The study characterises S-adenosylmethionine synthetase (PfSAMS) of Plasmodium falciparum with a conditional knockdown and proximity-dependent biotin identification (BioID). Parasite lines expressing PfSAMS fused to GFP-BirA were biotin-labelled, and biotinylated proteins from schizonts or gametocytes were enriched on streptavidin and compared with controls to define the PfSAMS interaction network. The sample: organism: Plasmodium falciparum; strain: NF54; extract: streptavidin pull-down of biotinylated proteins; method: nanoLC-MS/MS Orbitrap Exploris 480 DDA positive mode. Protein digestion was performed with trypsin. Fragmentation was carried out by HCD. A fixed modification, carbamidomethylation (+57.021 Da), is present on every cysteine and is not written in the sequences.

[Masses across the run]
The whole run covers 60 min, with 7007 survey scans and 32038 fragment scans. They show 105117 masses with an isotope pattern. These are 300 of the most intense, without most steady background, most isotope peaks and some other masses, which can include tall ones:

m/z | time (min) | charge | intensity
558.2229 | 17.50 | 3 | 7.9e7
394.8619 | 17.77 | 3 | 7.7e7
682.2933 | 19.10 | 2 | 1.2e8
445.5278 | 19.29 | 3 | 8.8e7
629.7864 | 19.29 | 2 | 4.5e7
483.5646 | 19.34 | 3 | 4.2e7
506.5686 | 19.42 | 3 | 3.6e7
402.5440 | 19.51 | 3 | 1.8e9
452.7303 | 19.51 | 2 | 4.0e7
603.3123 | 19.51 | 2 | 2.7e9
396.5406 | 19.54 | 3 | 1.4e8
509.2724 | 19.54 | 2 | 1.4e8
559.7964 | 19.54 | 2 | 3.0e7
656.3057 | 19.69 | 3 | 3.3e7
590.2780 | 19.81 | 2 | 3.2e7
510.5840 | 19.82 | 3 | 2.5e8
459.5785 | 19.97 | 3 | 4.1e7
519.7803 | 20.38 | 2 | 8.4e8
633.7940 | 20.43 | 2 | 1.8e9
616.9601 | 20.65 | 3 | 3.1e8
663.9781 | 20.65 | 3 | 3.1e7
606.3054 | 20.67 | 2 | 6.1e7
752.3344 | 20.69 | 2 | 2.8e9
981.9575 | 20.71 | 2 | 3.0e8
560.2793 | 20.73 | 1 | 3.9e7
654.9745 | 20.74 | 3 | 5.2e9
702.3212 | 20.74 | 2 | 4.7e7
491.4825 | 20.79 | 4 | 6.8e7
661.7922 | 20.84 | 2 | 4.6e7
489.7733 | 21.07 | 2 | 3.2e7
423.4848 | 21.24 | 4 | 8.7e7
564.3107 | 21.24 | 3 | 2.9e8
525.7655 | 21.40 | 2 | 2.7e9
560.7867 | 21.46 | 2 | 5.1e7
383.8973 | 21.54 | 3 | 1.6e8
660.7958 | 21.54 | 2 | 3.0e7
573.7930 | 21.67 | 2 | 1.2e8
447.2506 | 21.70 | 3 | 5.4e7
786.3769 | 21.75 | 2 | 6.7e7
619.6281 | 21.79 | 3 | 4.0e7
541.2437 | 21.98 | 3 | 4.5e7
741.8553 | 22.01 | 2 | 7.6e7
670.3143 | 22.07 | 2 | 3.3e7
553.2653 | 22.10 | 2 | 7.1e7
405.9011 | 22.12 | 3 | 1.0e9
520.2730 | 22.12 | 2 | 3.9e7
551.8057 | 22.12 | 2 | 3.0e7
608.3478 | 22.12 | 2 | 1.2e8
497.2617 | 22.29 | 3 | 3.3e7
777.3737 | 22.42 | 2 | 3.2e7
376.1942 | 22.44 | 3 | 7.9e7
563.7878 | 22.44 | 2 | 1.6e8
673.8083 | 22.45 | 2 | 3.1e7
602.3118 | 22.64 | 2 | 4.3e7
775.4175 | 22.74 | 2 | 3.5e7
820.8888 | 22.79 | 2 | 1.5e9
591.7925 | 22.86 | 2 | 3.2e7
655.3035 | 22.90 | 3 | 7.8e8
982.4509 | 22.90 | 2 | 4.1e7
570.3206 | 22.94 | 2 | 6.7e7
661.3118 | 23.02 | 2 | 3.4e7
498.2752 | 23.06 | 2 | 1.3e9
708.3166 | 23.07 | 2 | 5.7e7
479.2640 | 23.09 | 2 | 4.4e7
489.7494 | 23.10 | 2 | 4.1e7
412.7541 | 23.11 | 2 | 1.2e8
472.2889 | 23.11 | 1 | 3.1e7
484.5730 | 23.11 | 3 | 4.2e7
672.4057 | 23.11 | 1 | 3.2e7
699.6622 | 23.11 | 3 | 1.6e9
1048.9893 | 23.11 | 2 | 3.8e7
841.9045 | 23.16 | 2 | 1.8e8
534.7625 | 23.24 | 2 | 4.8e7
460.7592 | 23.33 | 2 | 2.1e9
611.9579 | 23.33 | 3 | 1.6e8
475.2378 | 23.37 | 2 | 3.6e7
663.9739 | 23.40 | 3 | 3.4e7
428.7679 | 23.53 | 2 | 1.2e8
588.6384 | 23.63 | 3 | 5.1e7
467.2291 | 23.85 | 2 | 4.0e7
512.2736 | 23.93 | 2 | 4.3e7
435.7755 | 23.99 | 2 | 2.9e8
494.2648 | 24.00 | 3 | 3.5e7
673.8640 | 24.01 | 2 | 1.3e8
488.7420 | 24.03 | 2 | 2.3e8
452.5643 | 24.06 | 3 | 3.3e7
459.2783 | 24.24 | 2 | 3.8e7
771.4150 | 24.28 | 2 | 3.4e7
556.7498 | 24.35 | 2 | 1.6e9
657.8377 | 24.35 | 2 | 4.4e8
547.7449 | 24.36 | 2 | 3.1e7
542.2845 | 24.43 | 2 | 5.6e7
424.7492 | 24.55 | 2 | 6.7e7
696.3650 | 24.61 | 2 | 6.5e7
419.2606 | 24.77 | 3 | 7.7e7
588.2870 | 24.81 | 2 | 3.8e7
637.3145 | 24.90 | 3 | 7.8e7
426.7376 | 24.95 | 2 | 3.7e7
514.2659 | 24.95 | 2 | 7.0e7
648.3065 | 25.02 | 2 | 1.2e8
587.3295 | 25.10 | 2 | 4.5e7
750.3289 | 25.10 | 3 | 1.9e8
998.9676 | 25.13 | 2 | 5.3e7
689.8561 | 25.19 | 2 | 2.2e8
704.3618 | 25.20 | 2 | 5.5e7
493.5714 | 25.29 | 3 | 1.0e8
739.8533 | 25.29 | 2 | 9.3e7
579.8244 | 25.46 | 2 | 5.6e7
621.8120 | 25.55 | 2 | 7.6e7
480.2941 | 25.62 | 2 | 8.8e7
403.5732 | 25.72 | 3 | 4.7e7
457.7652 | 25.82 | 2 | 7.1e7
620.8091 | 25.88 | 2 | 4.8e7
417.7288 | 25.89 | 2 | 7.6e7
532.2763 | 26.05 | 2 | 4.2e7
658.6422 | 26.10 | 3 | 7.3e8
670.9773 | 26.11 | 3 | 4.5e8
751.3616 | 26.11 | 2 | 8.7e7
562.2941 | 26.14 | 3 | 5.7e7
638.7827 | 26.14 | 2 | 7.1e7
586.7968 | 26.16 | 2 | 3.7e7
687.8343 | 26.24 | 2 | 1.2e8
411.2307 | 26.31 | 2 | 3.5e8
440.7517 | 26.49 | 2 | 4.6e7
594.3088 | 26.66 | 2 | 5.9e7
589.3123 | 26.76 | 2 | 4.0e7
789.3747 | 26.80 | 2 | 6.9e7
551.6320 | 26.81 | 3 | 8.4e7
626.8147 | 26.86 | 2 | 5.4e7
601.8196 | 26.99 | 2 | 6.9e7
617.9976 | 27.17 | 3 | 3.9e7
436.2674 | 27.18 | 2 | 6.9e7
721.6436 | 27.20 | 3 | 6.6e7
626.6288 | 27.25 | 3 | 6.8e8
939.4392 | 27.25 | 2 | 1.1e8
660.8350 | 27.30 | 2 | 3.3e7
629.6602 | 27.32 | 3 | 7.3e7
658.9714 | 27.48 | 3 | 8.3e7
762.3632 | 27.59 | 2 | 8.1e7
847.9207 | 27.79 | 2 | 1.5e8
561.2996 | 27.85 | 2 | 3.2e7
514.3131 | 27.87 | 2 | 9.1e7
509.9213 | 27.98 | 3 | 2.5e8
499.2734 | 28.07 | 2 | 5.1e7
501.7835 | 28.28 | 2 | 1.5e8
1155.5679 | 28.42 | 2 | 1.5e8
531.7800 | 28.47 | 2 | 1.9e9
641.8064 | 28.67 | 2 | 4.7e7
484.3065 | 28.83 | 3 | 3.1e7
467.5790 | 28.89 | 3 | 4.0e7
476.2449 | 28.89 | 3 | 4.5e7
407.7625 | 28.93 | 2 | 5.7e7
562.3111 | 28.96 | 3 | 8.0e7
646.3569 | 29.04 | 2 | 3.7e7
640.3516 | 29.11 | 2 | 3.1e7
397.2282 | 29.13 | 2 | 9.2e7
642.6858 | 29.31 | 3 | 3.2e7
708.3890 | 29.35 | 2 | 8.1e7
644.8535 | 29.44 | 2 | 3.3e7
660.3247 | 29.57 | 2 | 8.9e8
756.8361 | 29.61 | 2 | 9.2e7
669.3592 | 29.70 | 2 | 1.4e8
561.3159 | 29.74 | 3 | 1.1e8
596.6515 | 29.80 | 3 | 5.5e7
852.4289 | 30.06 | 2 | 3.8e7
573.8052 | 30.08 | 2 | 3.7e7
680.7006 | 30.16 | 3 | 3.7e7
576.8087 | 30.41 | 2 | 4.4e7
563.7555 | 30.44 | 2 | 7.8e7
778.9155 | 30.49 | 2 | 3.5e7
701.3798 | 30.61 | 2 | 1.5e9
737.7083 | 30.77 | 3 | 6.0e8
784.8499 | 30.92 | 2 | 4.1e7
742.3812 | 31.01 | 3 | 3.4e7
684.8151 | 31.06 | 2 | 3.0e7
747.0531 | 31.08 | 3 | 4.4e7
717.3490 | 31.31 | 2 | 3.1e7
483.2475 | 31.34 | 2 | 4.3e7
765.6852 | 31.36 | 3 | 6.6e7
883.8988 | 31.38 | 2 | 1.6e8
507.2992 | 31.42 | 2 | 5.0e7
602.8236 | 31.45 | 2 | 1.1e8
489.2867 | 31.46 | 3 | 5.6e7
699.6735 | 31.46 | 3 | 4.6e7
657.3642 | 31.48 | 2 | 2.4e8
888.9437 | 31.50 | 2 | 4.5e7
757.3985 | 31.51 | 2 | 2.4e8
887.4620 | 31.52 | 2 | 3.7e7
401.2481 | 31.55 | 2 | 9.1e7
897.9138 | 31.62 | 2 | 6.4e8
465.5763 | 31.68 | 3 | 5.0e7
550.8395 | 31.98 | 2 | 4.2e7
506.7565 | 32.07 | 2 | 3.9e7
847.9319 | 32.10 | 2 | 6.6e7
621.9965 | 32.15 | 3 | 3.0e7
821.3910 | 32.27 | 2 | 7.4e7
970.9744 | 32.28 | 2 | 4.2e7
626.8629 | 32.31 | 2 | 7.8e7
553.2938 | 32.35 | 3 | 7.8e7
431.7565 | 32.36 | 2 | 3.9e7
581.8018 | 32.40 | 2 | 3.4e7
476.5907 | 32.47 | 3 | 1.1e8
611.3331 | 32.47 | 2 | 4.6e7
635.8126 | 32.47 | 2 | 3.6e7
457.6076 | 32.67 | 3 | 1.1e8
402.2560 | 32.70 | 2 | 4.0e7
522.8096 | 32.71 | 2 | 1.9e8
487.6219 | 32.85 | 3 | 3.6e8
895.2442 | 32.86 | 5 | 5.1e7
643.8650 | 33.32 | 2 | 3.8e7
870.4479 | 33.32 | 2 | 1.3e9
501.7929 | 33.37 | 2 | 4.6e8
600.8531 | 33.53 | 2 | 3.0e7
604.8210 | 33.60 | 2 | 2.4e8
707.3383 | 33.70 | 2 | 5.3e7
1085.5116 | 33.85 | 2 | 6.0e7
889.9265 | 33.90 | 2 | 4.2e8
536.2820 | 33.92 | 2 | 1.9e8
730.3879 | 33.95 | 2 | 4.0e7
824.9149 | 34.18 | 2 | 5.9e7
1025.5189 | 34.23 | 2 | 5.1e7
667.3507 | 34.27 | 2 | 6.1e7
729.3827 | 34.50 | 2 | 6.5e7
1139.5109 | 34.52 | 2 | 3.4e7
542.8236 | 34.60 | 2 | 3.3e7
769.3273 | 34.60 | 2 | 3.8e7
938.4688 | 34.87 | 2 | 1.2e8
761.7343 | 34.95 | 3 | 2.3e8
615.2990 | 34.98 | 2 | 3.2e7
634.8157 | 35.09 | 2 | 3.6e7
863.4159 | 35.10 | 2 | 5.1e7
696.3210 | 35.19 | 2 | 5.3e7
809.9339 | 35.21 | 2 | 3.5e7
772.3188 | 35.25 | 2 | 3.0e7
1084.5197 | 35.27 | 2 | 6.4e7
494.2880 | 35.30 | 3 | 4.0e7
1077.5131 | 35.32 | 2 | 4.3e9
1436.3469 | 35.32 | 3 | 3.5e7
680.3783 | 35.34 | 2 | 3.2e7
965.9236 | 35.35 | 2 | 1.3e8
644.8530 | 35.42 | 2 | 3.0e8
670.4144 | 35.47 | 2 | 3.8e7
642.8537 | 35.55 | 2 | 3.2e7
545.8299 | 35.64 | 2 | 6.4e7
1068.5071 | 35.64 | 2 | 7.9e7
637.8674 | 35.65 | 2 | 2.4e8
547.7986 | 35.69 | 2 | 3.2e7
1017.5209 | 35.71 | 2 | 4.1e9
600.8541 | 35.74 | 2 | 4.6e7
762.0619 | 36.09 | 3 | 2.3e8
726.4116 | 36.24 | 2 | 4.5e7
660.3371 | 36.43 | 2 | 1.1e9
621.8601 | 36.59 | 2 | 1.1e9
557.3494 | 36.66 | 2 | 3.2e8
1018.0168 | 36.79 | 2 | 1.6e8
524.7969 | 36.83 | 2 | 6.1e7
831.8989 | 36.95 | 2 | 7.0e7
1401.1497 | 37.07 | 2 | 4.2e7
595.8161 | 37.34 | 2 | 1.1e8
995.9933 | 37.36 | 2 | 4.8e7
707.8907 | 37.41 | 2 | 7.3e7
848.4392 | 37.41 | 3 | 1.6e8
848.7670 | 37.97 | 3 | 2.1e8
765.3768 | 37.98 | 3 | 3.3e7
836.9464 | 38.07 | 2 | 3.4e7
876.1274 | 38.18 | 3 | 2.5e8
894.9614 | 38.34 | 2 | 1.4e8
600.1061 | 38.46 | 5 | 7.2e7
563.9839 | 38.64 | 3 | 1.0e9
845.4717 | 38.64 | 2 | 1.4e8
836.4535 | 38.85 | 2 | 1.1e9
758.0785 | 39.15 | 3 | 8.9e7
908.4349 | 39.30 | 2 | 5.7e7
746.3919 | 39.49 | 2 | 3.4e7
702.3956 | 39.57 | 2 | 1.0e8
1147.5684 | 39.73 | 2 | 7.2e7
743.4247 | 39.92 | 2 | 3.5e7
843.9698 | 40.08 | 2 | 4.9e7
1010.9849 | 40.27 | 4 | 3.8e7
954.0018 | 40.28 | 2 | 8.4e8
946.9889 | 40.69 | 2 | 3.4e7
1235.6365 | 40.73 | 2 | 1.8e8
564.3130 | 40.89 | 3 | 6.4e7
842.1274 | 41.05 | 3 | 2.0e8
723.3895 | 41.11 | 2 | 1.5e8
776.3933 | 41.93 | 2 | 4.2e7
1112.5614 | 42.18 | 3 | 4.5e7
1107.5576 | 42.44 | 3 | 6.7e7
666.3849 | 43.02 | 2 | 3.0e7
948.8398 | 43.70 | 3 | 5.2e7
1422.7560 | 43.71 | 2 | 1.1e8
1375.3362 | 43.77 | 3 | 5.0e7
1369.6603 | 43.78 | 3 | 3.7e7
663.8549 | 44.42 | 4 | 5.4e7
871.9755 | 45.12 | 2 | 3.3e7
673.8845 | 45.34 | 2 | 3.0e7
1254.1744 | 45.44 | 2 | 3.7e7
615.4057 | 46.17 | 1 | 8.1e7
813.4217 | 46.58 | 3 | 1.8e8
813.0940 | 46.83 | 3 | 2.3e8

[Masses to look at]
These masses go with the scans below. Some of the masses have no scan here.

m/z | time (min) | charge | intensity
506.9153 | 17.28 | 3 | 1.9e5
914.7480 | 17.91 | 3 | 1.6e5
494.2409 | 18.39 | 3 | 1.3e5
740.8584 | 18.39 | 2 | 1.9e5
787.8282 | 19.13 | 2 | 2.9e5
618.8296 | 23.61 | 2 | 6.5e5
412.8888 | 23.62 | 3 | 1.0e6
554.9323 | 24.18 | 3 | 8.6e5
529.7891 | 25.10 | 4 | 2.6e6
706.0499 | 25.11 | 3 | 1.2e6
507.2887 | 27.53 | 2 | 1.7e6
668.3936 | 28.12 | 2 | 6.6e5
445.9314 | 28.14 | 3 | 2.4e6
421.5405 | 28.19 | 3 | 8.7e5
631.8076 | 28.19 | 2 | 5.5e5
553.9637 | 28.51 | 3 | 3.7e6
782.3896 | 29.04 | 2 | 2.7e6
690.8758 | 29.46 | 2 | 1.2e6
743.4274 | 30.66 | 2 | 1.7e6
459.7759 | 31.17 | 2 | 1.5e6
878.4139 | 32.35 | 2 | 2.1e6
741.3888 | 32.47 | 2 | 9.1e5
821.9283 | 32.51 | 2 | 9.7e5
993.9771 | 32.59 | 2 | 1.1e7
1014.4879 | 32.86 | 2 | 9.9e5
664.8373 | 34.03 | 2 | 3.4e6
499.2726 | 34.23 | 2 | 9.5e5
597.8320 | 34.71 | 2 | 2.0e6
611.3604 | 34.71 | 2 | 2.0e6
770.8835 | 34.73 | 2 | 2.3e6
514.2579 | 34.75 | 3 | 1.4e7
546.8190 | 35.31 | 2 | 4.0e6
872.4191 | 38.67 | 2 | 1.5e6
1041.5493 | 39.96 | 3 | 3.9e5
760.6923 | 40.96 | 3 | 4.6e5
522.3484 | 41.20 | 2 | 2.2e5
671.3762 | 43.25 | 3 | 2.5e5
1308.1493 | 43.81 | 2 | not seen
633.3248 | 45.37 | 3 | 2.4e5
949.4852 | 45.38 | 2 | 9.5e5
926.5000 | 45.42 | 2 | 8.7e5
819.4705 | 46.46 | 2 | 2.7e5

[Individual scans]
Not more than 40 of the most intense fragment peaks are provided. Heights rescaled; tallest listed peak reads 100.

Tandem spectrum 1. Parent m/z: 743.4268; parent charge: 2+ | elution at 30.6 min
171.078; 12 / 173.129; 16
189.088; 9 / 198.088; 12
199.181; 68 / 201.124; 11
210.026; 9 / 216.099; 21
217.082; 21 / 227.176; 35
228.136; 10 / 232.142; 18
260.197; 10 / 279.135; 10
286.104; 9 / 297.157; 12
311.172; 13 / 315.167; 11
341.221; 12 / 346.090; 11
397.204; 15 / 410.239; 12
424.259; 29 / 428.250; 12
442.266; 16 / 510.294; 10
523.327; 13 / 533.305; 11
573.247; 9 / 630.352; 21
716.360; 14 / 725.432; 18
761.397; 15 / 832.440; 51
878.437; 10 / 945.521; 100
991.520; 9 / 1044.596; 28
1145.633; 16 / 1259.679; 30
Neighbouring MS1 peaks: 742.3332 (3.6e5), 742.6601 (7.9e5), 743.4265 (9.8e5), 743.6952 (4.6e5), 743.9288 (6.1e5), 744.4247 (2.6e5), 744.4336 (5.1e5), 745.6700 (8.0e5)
Call: IINTVIANNCIIK
Probability: 0.99
Peak annotations:
260.197: y2
533.305: y4
761.397: y6
832.440: y7
945.521: y8
1044.596: y9
1145.633: y10
1259.679: y11
630.352: y11 2+
227.176: b2
341.221: b3
442.266: b4
424.259: b4-H2O
523.327: b5-H2O
199.181: a2
173.129: int. TV-CO
198.088: int. NT-H2O
201.124: int. TV
216.099: int. NT
228.136: int. IN
297.157: int. NTV-H2O
315.167: int. NTV
428.250: int. INTV

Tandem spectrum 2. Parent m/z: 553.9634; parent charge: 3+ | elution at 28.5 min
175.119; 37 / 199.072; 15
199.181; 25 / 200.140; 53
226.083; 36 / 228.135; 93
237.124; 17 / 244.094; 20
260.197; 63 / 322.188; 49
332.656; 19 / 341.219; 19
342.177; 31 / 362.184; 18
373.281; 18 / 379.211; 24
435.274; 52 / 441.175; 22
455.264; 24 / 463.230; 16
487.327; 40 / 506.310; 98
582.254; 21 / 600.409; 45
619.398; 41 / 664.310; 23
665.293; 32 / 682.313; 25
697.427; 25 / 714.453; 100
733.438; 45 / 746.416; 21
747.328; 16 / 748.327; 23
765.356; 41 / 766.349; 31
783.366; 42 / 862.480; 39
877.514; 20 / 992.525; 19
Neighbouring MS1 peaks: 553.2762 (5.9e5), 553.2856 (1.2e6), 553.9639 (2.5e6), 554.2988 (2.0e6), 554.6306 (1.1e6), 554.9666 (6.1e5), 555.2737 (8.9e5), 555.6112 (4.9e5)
Call: QIHTSDTYNLNILK
Probability: 0.99
Peak annotations:
260.197: y2
373.281: y3
487.327: y4
600.409: y5
714.453: y6
877.514: y7
379.211: b3
682.313: b6
783.366: b7
697.427: y6-NH3
362.184: b3-NH3
463.230: b4-NH3
664.310: b6-H2O
665.293: b6-NH3
332.656: b6-H2O 2+
765.356: b7-H2O
200.140: int. NL-CO
228.135: int. NL
341.219: int. LNI
342.177: int. NLN
441.175: int. HTSD
455.264: int. NLNI

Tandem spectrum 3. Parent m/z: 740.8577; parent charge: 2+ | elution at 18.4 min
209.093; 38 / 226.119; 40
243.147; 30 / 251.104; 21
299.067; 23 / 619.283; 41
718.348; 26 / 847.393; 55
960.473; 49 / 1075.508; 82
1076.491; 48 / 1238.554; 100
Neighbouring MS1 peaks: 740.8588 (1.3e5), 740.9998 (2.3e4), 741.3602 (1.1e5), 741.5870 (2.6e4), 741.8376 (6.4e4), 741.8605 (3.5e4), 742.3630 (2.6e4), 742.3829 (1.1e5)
Call: NKYDIEVSENNR
Probability: 0.99
Peak annotations:
619.283: y5
718.348: y6
847.393: y7
960.473: y8
1075.508: y9
1238.554: y10
243.147: b2
226.119: b2-NH3

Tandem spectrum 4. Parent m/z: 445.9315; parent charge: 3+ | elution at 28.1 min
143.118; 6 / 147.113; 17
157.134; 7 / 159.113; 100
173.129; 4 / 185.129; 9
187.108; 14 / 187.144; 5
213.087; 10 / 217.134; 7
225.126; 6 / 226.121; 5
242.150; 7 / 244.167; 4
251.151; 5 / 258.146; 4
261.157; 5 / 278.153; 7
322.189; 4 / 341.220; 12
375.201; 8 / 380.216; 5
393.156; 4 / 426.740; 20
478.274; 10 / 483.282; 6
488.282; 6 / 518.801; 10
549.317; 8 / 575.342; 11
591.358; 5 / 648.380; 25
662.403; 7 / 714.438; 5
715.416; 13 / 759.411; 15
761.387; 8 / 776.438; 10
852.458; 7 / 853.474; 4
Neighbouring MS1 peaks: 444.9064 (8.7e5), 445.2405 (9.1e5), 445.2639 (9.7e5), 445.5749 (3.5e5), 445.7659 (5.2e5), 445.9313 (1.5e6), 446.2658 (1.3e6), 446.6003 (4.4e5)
Call: SVIALHNLINNK
Probability: 0.99
Peak annotations:
147.113: y1
261.157: y2
375.201: y3
488.282: y4
715.416: y6
426.740: y7 2+
483.282: y8 2+
518.801: y9 2+
575.342: y10 2+
187.108: b2
159.113: a2
157.134: int. IA-CO
185.129: int. IA
251.151: int. LH
322.189: int. ALH
341.220: int. NLI
Another precursor seems to contribute: IQGLSLMK (2+, m/z 445.26): b2 242.150, y2 278.153, y4 478.274, y5 591.358, y6 648.380, y7 776.438

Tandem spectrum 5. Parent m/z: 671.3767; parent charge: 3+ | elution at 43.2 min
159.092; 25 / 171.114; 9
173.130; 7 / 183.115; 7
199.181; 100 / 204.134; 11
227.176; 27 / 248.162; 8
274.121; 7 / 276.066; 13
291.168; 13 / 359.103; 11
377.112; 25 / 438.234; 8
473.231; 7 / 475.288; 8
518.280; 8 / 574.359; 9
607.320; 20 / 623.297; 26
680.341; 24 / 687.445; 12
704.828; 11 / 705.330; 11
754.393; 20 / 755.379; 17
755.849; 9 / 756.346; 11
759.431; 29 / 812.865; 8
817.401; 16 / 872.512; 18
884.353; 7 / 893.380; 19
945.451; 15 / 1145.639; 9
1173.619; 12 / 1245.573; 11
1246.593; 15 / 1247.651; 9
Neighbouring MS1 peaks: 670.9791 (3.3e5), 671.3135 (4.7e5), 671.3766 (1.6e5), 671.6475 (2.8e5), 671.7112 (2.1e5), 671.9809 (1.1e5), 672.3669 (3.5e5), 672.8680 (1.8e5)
Call: HIIENFLDTELLVNITK
Probability: 0.90
Peak annotations:
248.162: y2
475.288: y4
574.359: y5
687.445: y6
1145.639: y10
607.320: b5
754.393: b6
Another precursor seems to contribute: IICDTYGGWGAHGGGAFSGK (3+, m/z 670.98): y2 204.134, b2 227.176, y3 291.168, y4 438.234, y8 680.341, y9 817.401, y14 1245.573

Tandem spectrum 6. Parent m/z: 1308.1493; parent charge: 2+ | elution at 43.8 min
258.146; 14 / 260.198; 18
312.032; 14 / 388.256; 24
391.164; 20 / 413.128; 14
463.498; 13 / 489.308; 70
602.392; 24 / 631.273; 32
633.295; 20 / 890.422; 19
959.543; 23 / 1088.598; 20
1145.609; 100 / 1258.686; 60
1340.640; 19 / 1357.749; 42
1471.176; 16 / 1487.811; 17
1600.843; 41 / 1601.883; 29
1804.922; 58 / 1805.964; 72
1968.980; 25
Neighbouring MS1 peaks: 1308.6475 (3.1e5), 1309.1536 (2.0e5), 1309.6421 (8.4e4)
Call: SGIFENYGFNEVIGEDELITQLK
Probability: 0.99
Peak annotations:
260.198: y2
388.256: y3
489.308: y4
602.392: y5
959.543: y8
1088.598: y9
1145.609: y10
1258.686: y11
1357.749: y12
1600.843: y14
1804.922: y16
258.146: b3
631.273: b6-NH3
391.164: int. FEN

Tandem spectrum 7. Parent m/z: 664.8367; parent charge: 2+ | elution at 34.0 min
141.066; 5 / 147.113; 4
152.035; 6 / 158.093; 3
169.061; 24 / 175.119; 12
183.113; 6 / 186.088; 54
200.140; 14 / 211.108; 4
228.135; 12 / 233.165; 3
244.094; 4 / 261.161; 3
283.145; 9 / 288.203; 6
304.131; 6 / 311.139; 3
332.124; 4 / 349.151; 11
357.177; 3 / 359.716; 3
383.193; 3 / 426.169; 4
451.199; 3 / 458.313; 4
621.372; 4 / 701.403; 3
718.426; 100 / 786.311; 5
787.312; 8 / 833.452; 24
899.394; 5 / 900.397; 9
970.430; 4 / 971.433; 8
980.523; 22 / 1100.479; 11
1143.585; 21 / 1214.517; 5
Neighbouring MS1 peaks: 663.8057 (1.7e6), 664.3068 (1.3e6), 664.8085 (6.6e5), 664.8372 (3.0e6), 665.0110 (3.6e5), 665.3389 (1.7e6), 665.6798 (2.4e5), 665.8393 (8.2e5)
Call: GQYFDPYGIIR
Probability: 0.99
Peak annotations:
175.119: y1
288.203: y2
458.313: y4
621.372: y5
718.426: y6
359.716: y6 2+
833.452: y7
980.523: y8
1143.585: y9
186.088: b2
349.151: b3
701.403: y6-NH3
169.061: b2-NH3
332.124: b3-NH3
158.093: a2
283.145: int. YF-CO
311.139: int. YF
426.169: int. YFD

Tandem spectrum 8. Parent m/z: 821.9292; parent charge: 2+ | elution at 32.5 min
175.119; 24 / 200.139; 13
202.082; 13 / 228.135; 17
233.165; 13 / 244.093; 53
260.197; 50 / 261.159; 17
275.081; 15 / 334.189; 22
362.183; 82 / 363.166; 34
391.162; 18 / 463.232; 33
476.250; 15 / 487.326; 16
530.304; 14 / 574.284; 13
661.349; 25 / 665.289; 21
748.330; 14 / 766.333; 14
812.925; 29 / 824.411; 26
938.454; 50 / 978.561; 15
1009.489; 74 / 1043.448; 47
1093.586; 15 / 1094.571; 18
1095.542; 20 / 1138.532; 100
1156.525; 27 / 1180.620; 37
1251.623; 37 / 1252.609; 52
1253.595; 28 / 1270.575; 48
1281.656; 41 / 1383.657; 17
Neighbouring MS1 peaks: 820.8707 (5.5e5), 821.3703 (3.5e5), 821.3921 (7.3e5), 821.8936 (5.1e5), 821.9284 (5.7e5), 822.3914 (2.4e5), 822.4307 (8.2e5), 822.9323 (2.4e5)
Against scan 2, this peptide measures about 17.02 Da lighter. Recurring here: that scan's y2 and y4. Moved by the same mass: scan 2's b3 to 362.183, b6 to 665.289, b7 to 766.333.
Call: [-17.0265]-QIHTSDTYNLNILK
Probability: 0.99
Peak annotations:
260.197: y2
487.326: y4
978.561: y8
1093.586: y9
1180.620: y10
1281.656: y11
362.183: b3
463.232: b4
665.289: b6
766.333: b7
1043.448: b9
1156.525: b10
1270.575: b11
1383.657: b12
748.330: b7-H2O
1138.532: b10-H2O
334.189: a3
812.925: precursor-H2O 2+
200.139: int. NL-CO
228.135: int. NL
Another precursor seems to contribute: AGDFLEANYMNLQR (2+, m/z 821.39): y1 175.119, b3 244.093, b4 391.162, y4 530.304, y5 661.349, y6 824.411, y7 938.454, y8 1009.489, y10 1251.623

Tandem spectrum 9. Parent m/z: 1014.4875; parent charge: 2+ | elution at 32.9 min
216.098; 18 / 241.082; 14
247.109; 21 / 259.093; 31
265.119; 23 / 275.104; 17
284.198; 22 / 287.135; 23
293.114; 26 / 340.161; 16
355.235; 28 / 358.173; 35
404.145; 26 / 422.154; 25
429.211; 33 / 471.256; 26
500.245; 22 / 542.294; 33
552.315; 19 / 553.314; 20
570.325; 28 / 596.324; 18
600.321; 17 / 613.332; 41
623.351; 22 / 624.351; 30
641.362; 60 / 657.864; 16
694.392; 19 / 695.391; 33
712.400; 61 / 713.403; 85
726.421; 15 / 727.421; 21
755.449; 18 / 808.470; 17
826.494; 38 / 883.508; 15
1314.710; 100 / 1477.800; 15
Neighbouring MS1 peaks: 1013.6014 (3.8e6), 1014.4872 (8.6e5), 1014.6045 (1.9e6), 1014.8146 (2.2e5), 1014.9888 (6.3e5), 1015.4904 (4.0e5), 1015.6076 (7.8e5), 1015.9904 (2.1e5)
Call: EYEEYPCINTQELIVK
Probability: 0.90
Peak annotations:
1314.710: y11
657.864: y11 2+
1477.800: y12
293.114: b2
422.154: b3
600.321: y10-H2O 2+
275.104: b2-H2O
404.145: b3-H2O
265.119: a2

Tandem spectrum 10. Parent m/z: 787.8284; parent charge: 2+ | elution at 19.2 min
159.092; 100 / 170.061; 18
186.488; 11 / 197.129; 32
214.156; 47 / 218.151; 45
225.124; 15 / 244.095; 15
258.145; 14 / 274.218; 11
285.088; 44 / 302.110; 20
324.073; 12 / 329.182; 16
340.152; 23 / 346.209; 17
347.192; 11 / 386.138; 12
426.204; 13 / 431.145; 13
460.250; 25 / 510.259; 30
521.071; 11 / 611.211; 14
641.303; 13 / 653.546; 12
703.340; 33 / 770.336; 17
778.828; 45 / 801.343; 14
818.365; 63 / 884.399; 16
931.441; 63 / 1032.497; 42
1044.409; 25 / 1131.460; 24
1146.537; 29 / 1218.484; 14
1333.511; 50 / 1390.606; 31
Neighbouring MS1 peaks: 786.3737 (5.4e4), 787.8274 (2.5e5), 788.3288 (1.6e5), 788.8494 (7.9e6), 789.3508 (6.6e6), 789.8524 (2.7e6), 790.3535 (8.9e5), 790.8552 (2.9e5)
Call: QLDSSCNEMYEAK
Probability: 0.99
Peak annotations:
218.151: y2
347.192: y3
510.259: y4
641.303: y5
770.336: y6
884.399: y7
1044.409: y8
1131.460: y9
1218.484: y10
1333.511: y11
225.124: b2-NH3
340.152: b3-NH3
426.204: b4-H2O
214.156: a2
329.182: a3
778.828: precursor-H2O 2+

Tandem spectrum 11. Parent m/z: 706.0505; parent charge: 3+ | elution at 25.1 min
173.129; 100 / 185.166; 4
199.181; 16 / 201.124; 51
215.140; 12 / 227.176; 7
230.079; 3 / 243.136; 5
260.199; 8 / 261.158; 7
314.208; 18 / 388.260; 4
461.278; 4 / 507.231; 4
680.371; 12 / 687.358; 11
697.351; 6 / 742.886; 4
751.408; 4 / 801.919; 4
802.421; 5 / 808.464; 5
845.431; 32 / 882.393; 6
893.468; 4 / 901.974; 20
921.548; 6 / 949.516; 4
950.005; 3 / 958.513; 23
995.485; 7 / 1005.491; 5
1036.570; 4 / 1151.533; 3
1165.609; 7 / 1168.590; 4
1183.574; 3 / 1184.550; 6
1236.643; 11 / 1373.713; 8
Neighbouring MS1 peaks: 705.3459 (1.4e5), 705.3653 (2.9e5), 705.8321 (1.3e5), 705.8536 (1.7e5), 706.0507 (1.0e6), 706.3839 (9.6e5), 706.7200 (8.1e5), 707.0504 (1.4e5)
Call: TVLISTQHAEDIKYEQLK
Probability: 0.99
Peak annotations:
260.199: y2
388.260: y3
680.371: y5
808.464: y6
921.548: y7
461.278: y7 2+
1036.570: y8
1165.609: y9
1236.643: y10
1373.713: y11
687.358: y11 2+
801.919: y13 2+
845.431: y14 2+
901.974: y15 2+
958.513: y16 2+
201.124: b2
314.208: b3
742.886: y12-NH3 2+
893.468: y15-NH3 2+
949.516: y16-H2O 2+
950.005: y16-NH3 2+
173.129: a2
199.181: int. LI-CO
227.176: int. LI
802.421: y13 2+ isotope

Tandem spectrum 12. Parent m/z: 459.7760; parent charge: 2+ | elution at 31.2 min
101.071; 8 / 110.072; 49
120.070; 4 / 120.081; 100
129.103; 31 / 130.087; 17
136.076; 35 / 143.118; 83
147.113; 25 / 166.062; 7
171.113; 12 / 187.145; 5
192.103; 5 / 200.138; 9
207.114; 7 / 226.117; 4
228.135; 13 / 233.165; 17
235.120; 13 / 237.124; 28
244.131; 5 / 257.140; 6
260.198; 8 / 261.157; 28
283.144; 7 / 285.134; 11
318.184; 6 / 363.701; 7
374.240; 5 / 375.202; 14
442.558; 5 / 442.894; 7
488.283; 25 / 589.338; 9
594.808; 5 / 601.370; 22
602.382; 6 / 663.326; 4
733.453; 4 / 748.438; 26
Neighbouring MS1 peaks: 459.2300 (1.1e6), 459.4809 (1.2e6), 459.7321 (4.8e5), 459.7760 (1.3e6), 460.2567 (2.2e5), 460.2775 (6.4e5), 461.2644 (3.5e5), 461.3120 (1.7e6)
Call: GLFLNINK
Probability: 0.99
Peak annotations:
147.113: y1
261.157: y2
374.240: y3
488.283: y4
601.370: y5
748.438: y6
171.113: b2
318.184: b3
129.103: y1-H2O
130.087: y1-NH3
244.131: y2-NH3
143.118: a2
200.138: int. LN-CO
228.135: int. LN
375.202: int. FLN
120.081: imm(F)

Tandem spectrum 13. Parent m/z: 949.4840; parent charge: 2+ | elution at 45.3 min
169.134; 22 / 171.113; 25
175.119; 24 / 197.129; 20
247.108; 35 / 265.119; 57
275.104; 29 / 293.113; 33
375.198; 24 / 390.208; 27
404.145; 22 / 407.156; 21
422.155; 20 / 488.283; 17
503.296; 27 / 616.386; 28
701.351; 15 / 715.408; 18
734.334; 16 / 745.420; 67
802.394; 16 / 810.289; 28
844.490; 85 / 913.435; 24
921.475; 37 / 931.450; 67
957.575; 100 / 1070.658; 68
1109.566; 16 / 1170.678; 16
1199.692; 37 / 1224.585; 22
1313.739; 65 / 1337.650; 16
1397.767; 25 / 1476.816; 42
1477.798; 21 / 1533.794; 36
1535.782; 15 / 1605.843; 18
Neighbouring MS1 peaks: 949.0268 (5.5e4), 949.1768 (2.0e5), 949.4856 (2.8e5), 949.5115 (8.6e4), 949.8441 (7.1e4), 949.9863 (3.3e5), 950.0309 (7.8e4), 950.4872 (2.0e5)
Call: EYEYNELLVELLTNR
Probability: 0.99
Peak annotations:
175.119: y1
390.208: y3
503.296: y4
616.386: y5
745.420: y6
844.490: y7
957.575: y8
1070.658: y9
1199.692: y10
1313.739: y11
1476.816: y12
1605.843: y13
293.113: b2
422.155: b3
275.104: b2-H2O
404.145: b3-H2O
810.289: b6-H2O
265.119: a2
407.156: int. EYN
Another precursor seems to contribute: GLESIDLNNLINIINNK (2+, m/z 949.03): b2 171.113, y3 375.198, y4 488.283, y6 715.408, y12 1397.767

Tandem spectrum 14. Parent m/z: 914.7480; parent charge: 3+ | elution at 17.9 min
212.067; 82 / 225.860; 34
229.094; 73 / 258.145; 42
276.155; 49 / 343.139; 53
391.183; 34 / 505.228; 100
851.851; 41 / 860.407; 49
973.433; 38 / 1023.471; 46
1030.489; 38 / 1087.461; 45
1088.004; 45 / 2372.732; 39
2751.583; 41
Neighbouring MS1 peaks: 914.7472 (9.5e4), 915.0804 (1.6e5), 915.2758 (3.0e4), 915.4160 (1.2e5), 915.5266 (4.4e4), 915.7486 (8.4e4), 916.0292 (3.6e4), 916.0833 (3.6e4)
Call: NNNNINNNINHNNNTYNQINDEK
Probability: 0.90
Peak annotations:
276.155: y2
391.183: y3
505.228: y4
860.407: y7
1023.471: y8
229.094: b2
343.139: b3
258.145: y2-H2O
212.067: b2-NH3
851.851: b15-NH3 2+

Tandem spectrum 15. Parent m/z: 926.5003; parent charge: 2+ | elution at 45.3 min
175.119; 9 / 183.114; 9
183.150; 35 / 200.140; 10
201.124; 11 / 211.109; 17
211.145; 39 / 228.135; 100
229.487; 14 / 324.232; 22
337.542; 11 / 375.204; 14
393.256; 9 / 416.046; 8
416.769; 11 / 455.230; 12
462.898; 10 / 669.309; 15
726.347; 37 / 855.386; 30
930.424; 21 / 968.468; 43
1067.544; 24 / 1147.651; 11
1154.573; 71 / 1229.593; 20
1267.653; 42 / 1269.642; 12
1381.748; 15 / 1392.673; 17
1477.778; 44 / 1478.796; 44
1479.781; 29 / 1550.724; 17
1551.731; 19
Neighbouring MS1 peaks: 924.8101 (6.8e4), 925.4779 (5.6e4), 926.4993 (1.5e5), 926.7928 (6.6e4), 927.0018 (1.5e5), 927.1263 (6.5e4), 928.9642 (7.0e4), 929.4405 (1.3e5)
Call: LNFPIISVLEGGYNTSK
Probability: 0.99
Peak annotations:
726.347: y7
855.386: y8
968.468: y9
1067.544: y10
1154.573: y11
1267.653: y12
1477.778: y14
228.135: b2
375.204: b3
211.109: b2-NH3
455.230: b4-NH3
200.140: a2
183.114: int. IS-H2O
183.150: int. PI-CO
201.124: int. IS
211.145: int. PI

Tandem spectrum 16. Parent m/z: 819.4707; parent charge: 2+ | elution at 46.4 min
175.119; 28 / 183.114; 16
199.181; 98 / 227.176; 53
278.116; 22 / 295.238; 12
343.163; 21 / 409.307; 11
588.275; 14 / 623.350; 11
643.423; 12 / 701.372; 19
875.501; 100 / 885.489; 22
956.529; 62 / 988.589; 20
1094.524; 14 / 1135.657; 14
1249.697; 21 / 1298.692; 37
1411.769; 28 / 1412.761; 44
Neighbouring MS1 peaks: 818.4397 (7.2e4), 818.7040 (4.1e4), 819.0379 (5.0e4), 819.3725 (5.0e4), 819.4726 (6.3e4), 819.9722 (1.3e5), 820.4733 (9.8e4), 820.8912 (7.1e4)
Call: IIIDNLAAILYSYR
Probability: 0.99
Peak annotations:
175.119: y1
588.275: y4
701.372: y5
885.489: y7
956.529: y8
1298.692: y11
1411.769: y12
227.176: b2
199.181: a2
343.163: int. IDN
1412.761: y12 isotope

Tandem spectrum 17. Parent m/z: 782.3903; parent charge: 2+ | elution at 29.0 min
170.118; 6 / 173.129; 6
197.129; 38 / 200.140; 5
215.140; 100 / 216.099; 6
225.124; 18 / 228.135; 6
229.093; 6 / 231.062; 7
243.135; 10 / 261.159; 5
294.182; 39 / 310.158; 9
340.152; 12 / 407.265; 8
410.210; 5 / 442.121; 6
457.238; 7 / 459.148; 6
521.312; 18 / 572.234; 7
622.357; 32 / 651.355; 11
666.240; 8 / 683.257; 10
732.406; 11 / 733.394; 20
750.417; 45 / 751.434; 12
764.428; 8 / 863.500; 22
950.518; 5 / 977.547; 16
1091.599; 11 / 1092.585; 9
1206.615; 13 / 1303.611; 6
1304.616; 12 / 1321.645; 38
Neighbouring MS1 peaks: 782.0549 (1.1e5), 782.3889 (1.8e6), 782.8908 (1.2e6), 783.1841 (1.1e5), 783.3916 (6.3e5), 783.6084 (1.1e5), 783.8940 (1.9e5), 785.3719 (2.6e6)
Call: EIDDNNIQTNIFK
Probability: 0.99
Peak annotations:
294.182: y2
407.265: y3
521.312: y4
622.357: y5
750.417: y6
863.500: y7
977.547: y8
1091.599: y9
1206.615: y10
1321.645: y11
243.135: b2
732.406: y6-H2O
733.394: y6-NH3
1304.616: y11-NH3
225.124: b2-H2O
340.152: b3-H2O
683.257: b6-H2O
215.140: a2
200.140: int. NI-CO
216.099: int. TN
228.135: int. NI
229.093: int. NN
231.062: int. DD
261.159: int. IF
459.148: int. DDNN

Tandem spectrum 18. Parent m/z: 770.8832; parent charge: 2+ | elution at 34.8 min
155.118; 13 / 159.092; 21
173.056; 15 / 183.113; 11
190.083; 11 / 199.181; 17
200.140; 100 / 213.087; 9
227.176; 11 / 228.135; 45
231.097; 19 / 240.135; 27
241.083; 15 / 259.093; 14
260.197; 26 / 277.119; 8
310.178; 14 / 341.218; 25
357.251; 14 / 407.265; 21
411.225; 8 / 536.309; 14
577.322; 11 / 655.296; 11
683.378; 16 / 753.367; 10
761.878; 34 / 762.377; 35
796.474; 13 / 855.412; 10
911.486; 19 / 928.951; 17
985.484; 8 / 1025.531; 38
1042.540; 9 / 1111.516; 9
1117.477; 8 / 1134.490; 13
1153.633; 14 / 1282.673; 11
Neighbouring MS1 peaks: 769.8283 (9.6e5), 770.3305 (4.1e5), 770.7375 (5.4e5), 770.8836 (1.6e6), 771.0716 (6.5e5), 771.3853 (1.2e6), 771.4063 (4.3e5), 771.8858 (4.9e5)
Call: EEEKNDLFEFLK
Probability: 0.99
Peak annotations:
260.197: y2
407.265: y3
536.309: y4
683.378: y5
911.486: y7
1025.531: y8
1153.633: y9
577.322: y9 2+
1282.673: y10
259.093: b2
1134.490: b9
241.083: b2-H2O
1117.477: b9-NH3
231.097: a2
761.878: precursor-H2O 2+
762.377: precursor-NH3 2+
277.119: int. FE
Another precursor seems to contribute: NIIIFGGINEKDEIVDETYK (3+, m/z 770.74): b2 228.135, y2 310.178, b3 341.218, y3 411.225, y5 655.296, y9 1111.516

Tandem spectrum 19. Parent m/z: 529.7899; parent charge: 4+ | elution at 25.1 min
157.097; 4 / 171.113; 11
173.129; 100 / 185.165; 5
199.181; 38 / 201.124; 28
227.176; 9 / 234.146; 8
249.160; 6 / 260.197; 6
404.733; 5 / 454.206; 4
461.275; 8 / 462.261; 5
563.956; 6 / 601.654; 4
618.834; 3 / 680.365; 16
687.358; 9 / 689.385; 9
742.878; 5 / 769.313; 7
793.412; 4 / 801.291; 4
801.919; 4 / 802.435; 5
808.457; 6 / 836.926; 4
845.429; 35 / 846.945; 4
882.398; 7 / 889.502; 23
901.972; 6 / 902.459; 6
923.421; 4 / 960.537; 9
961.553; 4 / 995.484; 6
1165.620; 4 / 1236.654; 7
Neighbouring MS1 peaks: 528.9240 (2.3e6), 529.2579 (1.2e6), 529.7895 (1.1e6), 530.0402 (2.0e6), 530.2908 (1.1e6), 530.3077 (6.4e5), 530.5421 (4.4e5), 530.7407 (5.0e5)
The same neutral mass as scan 11, at another charge and at about the same time. Shared peaks include that scan's y6, y7 2+, y9, y10, y11 2+, y13 2+, y14 2+ and y15 2+.
Call: TVLISTQHAEDIKYEQLK
Probability: 0.99
Peak annotations:
260.197: y2
680.365: y5
808.457: y6
404.733: y6 2+
461.275: y7 2+
1165.620: y9
1236.654: y10
618.834: y10 2+
687.358: y11 2+
801.919: y13 2+
845.429: y14 2+
563.956: y14 3+
901.972: y15 2+
601.654: y15 3+
201.124: b2
742.878: y12-NH3 2+
836.926: y14-NH3 2+
173.129: a2
199.181: int. LI-CO
227.176: int. LI
454.206: int. STQH

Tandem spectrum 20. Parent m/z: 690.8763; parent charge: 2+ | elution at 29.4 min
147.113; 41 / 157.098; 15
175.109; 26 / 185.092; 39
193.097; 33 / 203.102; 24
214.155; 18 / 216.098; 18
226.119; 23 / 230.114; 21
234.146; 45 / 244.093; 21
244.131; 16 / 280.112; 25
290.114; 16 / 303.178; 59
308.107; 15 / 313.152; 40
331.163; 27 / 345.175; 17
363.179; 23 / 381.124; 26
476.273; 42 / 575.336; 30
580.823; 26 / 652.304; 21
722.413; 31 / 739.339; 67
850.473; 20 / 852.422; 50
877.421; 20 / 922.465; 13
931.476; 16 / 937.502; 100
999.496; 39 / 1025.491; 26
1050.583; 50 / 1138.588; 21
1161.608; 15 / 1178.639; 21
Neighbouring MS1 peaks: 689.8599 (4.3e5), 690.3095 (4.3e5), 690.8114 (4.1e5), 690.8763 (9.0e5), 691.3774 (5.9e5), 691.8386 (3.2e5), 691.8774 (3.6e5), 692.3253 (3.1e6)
Call: TTQISQFVLESK
Probability: 0.99
Peak annotations:
147.113: y1
234.146: y2
476.273: y4
575.336: y5
722.413: y6
850.473: y7
937.502: y8
1050.583: y9
1178.639: y10
203.102: b2
331.163: b3
345.175: y3-H2O
1161.608: y10-NH3
580.823: y10-H2O 2+
185.092: b2-H2O
313.152: b3-H2O
175.109: a2
216.098: int. SQ
230.114: int. TQ

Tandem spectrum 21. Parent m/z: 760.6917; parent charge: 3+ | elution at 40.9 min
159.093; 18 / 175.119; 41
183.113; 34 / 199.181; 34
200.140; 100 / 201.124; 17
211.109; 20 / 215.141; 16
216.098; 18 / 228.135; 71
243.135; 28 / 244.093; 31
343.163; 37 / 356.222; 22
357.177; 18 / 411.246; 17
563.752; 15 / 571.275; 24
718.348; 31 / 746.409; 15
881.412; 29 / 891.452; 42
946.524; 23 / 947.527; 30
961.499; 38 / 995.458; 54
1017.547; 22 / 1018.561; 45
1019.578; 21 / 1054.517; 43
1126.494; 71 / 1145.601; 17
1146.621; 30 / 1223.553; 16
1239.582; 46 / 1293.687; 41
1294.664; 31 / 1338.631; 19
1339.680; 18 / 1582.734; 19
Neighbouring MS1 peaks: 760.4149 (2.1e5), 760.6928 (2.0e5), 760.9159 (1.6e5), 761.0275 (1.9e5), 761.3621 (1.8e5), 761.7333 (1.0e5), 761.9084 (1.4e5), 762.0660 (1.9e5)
Call: INENDINEVLMNYFCVHR
Probability: 0.99
Peak annotations:
175.119: y1
411.246: y3
571.275: y4
718.348: y5
881.412: y6
995.458: y7
1126.494: y8
563.752: y8 2+
1239.582: y9
1338.631: y10
228.135: b2
357.177: b3
211.109: b2-NH3
200.140: a2
216.098: int. NE-CO
244.093: int. NE
343.163: int. NDI

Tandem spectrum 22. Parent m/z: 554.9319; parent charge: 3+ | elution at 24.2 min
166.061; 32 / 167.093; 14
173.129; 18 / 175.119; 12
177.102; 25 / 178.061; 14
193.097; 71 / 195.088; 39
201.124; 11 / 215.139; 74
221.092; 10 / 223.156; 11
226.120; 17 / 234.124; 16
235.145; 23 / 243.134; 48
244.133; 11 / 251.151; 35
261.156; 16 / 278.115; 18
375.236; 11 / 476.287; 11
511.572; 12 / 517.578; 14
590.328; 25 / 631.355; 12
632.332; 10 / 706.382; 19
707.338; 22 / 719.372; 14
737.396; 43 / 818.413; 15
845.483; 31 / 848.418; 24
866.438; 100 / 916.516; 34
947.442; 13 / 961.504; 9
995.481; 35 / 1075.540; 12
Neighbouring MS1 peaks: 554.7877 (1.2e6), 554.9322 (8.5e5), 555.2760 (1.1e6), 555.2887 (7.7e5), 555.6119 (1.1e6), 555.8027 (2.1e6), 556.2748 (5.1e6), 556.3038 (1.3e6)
Call: GYGFYNIENDTNKK
Probability: 0.90
Peak annotations:
719.372: y6
848.418: y7
961.504: y8
1075.540: y9
221.092: b2
278.115: b3
193.097: a2

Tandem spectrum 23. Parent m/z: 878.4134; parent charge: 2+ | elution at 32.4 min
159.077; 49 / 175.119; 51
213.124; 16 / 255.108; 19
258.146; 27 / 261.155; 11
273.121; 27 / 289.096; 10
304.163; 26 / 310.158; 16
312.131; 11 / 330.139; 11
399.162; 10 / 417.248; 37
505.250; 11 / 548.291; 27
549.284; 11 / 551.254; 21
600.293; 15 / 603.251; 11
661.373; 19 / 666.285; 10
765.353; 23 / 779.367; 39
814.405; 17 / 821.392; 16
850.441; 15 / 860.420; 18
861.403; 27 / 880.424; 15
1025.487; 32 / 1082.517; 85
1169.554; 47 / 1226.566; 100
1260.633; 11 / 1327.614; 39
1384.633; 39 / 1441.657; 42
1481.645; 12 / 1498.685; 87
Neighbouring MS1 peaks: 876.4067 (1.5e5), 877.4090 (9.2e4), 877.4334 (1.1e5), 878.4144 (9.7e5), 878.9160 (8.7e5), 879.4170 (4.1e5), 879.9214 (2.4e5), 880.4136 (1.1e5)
Call: SAVGGGTGSGFGCLMLER
Probability: 0.99
Peak annotations:
175.119: y1
304.163: y2
417.248: y3
548.291: y4
661.373: y5
821.392: y6
1025.487: y8
1082.517: y9
1169.554: y10
1226.566: y11
1327.614: y12
1384.633: y13
1441.657: y14
1498.685: y15
159.077: b2
258.146: b3
860.420: y7-H2O
861.403: y7-NH3
1481.645: y15-NH3
273.121: int. GGGT

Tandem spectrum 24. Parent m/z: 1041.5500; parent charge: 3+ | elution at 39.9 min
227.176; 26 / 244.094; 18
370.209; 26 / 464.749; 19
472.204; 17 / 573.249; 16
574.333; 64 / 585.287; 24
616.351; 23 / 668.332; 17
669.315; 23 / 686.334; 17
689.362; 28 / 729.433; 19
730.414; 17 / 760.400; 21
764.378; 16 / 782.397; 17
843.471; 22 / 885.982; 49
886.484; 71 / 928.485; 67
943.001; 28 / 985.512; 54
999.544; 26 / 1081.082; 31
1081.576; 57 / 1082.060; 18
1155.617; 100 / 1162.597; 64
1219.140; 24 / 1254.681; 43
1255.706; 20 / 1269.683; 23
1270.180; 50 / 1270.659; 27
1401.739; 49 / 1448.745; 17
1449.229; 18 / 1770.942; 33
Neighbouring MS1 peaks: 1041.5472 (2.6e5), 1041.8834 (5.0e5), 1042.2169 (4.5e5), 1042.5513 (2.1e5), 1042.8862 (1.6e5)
Call: LLDNETLYYLNPSGKFVLGGPAADAGLTGR
Probability: 0.98
Peak annotations:
574.333: y6
689.362: y7
760.400: y8
928.485: y10
464.749: y10 2+
985.512: y11
1155.617: y13
1254.681: y14
1401.739: y15
1770.942: y19
885.982: y19 2+
943.001: y20 2+
999.544: y21 2+
1081.082: y22 2+
1162.597: y23 2+
1219.140: y24 2+
1269.683: y25 2+
1448.745: y28 2+
227.176: b2
585.287: b5
686.334: b6
668.332: b6-H2O
669.315: b6-NH3
782.397: b7-NH3
244.094: int. NE
370.209: int. PSGK
472.204: int. LDNE
616.351: int. PSGKFV
886.484: y19 2+ isotope
1081.576: y22 2+ isotope
1270.180: y25 2+ isotope

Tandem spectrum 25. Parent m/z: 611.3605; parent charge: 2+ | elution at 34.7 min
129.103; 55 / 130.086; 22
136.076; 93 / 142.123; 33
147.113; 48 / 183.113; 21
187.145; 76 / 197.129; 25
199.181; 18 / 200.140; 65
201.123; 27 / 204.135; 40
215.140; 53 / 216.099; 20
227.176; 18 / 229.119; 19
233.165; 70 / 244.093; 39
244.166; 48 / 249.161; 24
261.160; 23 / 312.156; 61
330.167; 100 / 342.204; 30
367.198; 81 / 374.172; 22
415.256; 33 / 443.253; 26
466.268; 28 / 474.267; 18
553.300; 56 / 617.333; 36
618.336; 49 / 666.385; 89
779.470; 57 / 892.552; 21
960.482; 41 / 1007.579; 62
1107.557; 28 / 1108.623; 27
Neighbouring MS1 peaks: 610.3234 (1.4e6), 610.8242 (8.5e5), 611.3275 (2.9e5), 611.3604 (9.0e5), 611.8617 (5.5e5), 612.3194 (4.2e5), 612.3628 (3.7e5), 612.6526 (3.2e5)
Call: LTDLIISVYGK
Probability: 0.99
Peak annotations:
147.113: y1
204.135: y2
367.198: y3
466.268: y4
553.300: y5
666.385: y6
779.470: y7
892.552: y8
1007.579: y9
1108.623: y10
215.140: b2
330.167: b3
443.253: b4
129.103: y1-H2O
130.086: y1-NH3
197.129: b2-H2O
312.156: b3-H2O
187.145: a2
415.256: a4
183.113: int. IS-H2O
199.181: int. LI-CO
201.123: int. IS
227.176: int. LI
229.119: int. DL
342.204: int. DLI
136.076: imm(Y)

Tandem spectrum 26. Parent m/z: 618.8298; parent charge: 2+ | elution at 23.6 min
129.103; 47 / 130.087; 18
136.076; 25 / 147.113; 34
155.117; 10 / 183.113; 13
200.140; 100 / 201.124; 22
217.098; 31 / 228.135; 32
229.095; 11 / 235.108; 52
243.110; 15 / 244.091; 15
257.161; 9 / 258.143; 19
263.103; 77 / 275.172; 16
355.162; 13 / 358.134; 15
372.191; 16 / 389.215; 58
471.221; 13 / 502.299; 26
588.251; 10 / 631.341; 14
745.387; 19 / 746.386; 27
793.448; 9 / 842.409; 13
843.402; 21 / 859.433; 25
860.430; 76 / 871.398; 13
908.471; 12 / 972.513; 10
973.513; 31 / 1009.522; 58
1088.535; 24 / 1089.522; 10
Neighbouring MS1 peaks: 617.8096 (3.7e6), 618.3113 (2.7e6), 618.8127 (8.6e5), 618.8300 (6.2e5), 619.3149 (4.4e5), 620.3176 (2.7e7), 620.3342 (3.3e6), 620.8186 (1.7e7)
Call: NITDIEEFKK
Probability: 0.85
Not ruled out: none of these (0.15)
Peak annotations:
147.113: y1
793.448: y6
908.471: y7
1009.522: y8
228.135: b2
129.103: y1-H2O
130.087: y1-NH3
200.140: a2

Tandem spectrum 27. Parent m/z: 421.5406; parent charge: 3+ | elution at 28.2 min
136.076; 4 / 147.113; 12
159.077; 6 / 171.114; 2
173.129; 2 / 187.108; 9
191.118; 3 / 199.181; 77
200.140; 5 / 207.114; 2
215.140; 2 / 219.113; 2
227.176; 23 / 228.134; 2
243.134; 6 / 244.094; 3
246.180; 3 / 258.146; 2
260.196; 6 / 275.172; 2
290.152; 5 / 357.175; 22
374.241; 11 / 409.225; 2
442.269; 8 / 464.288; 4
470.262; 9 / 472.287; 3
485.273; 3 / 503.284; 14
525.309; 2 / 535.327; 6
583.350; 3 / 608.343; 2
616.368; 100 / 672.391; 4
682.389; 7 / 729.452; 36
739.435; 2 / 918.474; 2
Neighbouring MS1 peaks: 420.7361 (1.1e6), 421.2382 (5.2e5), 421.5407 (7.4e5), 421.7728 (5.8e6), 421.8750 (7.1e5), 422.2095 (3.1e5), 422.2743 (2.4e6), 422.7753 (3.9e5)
Call: MDVNMFHIQK
Probability: 0.90
Peak annotations:
147.113: y1
275.172: y2
525.309: y4
672.391: y5
258.146: y2-NH3
Another precursor seems to contribute: IILENLK (2+, m/z 421.77): b2 227.176, y2 260.196, y3 374.241, y4 503.284, y5 616.368, y6 729.452

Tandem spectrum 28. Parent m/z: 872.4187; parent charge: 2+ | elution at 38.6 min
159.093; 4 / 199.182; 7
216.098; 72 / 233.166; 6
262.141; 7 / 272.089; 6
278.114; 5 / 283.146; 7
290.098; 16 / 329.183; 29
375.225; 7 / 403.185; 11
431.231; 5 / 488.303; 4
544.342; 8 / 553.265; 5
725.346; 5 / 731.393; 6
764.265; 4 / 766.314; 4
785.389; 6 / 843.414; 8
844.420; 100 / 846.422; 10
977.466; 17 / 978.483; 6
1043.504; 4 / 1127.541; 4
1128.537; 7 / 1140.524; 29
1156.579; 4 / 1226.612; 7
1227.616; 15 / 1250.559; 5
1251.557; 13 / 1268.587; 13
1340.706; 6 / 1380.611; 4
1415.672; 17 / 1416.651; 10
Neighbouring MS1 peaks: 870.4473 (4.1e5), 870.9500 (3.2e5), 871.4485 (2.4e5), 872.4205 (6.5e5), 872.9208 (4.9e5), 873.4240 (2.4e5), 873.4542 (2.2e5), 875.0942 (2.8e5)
Call: TNLFQYMDNEIIDK
Probability: 0.99
Peak annotations:
262.141: y2
375.225: y3
731.393: y6
846.422: y7
977.466: y8
1140.524: y9
1268.587: y10
216.098: b2
329.183: b3
1251.557: y10-NH3

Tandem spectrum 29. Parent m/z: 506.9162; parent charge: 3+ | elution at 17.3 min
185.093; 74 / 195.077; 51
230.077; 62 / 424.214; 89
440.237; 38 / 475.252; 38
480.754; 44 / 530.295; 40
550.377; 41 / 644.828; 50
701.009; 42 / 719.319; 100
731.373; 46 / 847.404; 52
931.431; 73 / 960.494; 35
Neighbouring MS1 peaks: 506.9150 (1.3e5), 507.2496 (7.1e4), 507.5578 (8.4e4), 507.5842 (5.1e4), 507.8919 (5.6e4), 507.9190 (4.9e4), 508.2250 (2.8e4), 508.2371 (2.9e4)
Call: ETDNVIKDEDNVK
Probability: 0.99
Peak annotations:
475.252: y4
719.319: y6
847.404: y7
424.214: y7 2+
960.494: y8
480.754: y8 2+
530.295: y9 2+
644.828: y11 2+
230.077: int. DN

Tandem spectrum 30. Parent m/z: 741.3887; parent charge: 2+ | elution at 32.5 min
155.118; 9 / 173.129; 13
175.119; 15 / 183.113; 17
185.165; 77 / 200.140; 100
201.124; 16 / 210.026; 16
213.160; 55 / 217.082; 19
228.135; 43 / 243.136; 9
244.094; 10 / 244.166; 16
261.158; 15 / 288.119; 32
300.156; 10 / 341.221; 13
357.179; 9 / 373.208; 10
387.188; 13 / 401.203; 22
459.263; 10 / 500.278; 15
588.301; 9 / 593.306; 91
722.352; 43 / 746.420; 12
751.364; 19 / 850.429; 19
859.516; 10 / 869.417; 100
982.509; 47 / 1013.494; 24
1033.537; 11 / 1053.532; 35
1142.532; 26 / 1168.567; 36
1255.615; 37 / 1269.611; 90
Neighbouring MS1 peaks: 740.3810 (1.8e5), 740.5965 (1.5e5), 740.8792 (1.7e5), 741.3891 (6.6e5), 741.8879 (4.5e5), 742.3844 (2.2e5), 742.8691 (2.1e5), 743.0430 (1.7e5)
Call: IVTDALFEPTYGR
Probability: 0.99
Peak annotations:
175.119: y1
593.306: y5
722.352: y6
869.417: y7
982.509: y8
1053.532: y9
1168.567: y10
1269.611: y11
213.160: b2
500.278: b5
185.165: a2
173.129: int. VT-CO
183.113: int. VT-H2O
201.124: int. VT
217.082: int. TD
288.119: int. TDA
300.156: int. DAL
387.188: int. VTDA
401.203: int. TDAL
Another precursor seems to contribute: NILEYVYETNPK (2+, m/z 741.88): b2 228.135, y2 244.166, b3 341.221, y5 588.301, y6 751.364, y7 850.429, y8 1013.494, y9 1142.532

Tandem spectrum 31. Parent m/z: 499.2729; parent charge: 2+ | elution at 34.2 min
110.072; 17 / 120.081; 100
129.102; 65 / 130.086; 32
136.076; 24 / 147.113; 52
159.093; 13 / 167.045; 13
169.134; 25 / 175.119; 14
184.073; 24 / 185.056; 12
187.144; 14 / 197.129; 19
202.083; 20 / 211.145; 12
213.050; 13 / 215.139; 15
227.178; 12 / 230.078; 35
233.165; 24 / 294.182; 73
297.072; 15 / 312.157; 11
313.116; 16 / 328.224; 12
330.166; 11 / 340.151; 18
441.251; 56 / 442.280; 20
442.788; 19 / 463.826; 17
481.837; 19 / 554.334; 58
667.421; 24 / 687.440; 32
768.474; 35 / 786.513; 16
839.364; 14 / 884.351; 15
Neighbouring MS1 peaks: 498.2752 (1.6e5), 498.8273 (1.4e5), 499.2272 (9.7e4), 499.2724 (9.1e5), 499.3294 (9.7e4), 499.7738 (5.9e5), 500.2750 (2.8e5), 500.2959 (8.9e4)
Call: NDTILFFK
Probability: 0.99
Peak annotations:
147.113: y1
294.182: y2
441.251: y3
554.334: y4
667.421: y5
768.474: y6
230.078: b2
129.102: y1-H2O
130.086: y1-NH3
213.050: b2-NH3
313.116: b3-H2O
202.083: a2
187.144: int. TI-CO
197.129: int. TI-H2O
215.139: int. TI
227.178: int. IL
312.157: int. DTI-H2O
328.224: int. TIL
330.166: int. DTI
120.081: imm(F)

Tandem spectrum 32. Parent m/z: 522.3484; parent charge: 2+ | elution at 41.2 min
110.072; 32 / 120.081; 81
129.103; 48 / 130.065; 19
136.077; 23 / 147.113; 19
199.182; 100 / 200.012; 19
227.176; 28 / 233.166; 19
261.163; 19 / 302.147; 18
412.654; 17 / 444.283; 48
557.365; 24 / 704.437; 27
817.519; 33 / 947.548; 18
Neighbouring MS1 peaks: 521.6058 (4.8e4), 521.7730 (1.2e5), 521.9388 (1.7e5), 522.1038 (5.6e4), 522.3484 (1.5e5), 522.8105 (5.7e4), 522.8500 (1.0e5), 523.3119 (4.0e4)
Call: IIIFLPSIK
Probability: 0.98
Peak annotations:
147.113: y1
444.283: y4
557.365: y5
704.437: y6
817.519: y7
227.176: b2
129.103: y1-H2O
199.182: a2
120.081: imm(F)

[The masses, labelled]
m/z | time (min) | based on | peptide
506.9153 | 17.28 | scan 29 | ETDNVIKDEDNVK
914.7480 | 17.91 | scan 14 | NNNNINNNINHNNNTYNQINDEK
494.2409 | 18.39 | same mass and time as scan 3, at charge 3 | NKYDIEVSENNR
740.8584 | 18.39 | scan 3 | NKYDIEVSENNR
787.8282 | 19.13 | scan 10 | QLDSSCNEMYEAK
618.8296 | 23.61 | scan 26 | NITDIEEFKK
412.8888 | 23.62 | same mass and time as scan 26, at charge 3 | NITDIEEFKK
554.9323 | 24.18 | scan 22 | GYGFYNIENDTNKK
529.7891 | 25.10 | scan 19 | TVLISTQHAEDIKYEQLK
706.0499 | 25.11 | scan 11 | TVLISTQHAEDIKYEQLK
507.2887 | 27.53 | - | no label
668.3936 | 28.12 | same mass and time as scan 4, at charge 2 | SVIALHNLINNK
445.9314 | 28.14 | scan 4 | SVIALHNLINNK
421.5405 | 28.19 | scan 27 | MDVNMFHIQK
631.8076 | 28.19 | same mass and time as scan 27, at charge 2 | MDVNMFHIQK
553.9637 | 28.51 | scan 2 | QIHTSDTYNLNILK
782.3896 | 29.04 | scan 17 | EIDDNNIQTNIFK
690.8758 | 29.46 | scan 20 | TTQISQFVLESK
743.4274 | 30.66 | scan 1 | IINTVIANNCIIK
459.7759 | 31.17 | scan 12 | GLFLNINK
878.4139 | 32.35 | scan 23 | SAVGGGTGSGFGCLMLER
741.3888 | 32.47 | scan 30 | IVTDALFEPTYGR
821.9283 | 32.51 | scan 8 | [-17.0265]-QIHTSDTYNLNILK
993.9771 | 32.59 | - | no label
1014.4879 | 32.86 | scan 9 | EYEEYPCINTQELIVK
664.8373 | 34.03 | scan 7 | GQYFDPYGIIR
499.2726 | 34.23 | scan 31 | NDTILFFK
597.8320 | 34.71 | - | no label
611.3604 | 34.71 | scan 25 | LTDLIISVYGK
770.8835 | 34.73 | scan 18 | EEEKNDLFEFLK
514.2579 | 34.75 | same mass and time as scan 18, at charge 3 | EEEKNDLFEFLK
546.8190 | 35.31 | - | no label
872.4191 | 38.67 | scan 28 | TNLFQYMDNEIIDK
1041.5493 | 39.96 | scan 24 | LLDNETLYYLNPSGKFVLGGPAADAGLTGR
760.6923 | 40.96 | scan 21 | INENDINEVLMNYFCVHR
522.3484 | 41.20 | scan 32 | IIIFLPSIK
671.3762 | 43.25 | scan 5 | HIIENFLDTELLVNITK
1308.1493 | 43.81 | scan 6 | SGIFENYGFNEVIGEDELITQLK
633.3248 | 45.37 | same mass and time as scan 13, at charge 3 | EYEYNELLVELLTNR
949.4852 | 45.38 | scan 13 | EYEYNELLVELLTNR
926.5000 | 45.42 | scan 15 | LNFPIISVLEGGYNTSK
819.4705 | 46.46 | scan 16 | IIIDNLAAILYSYR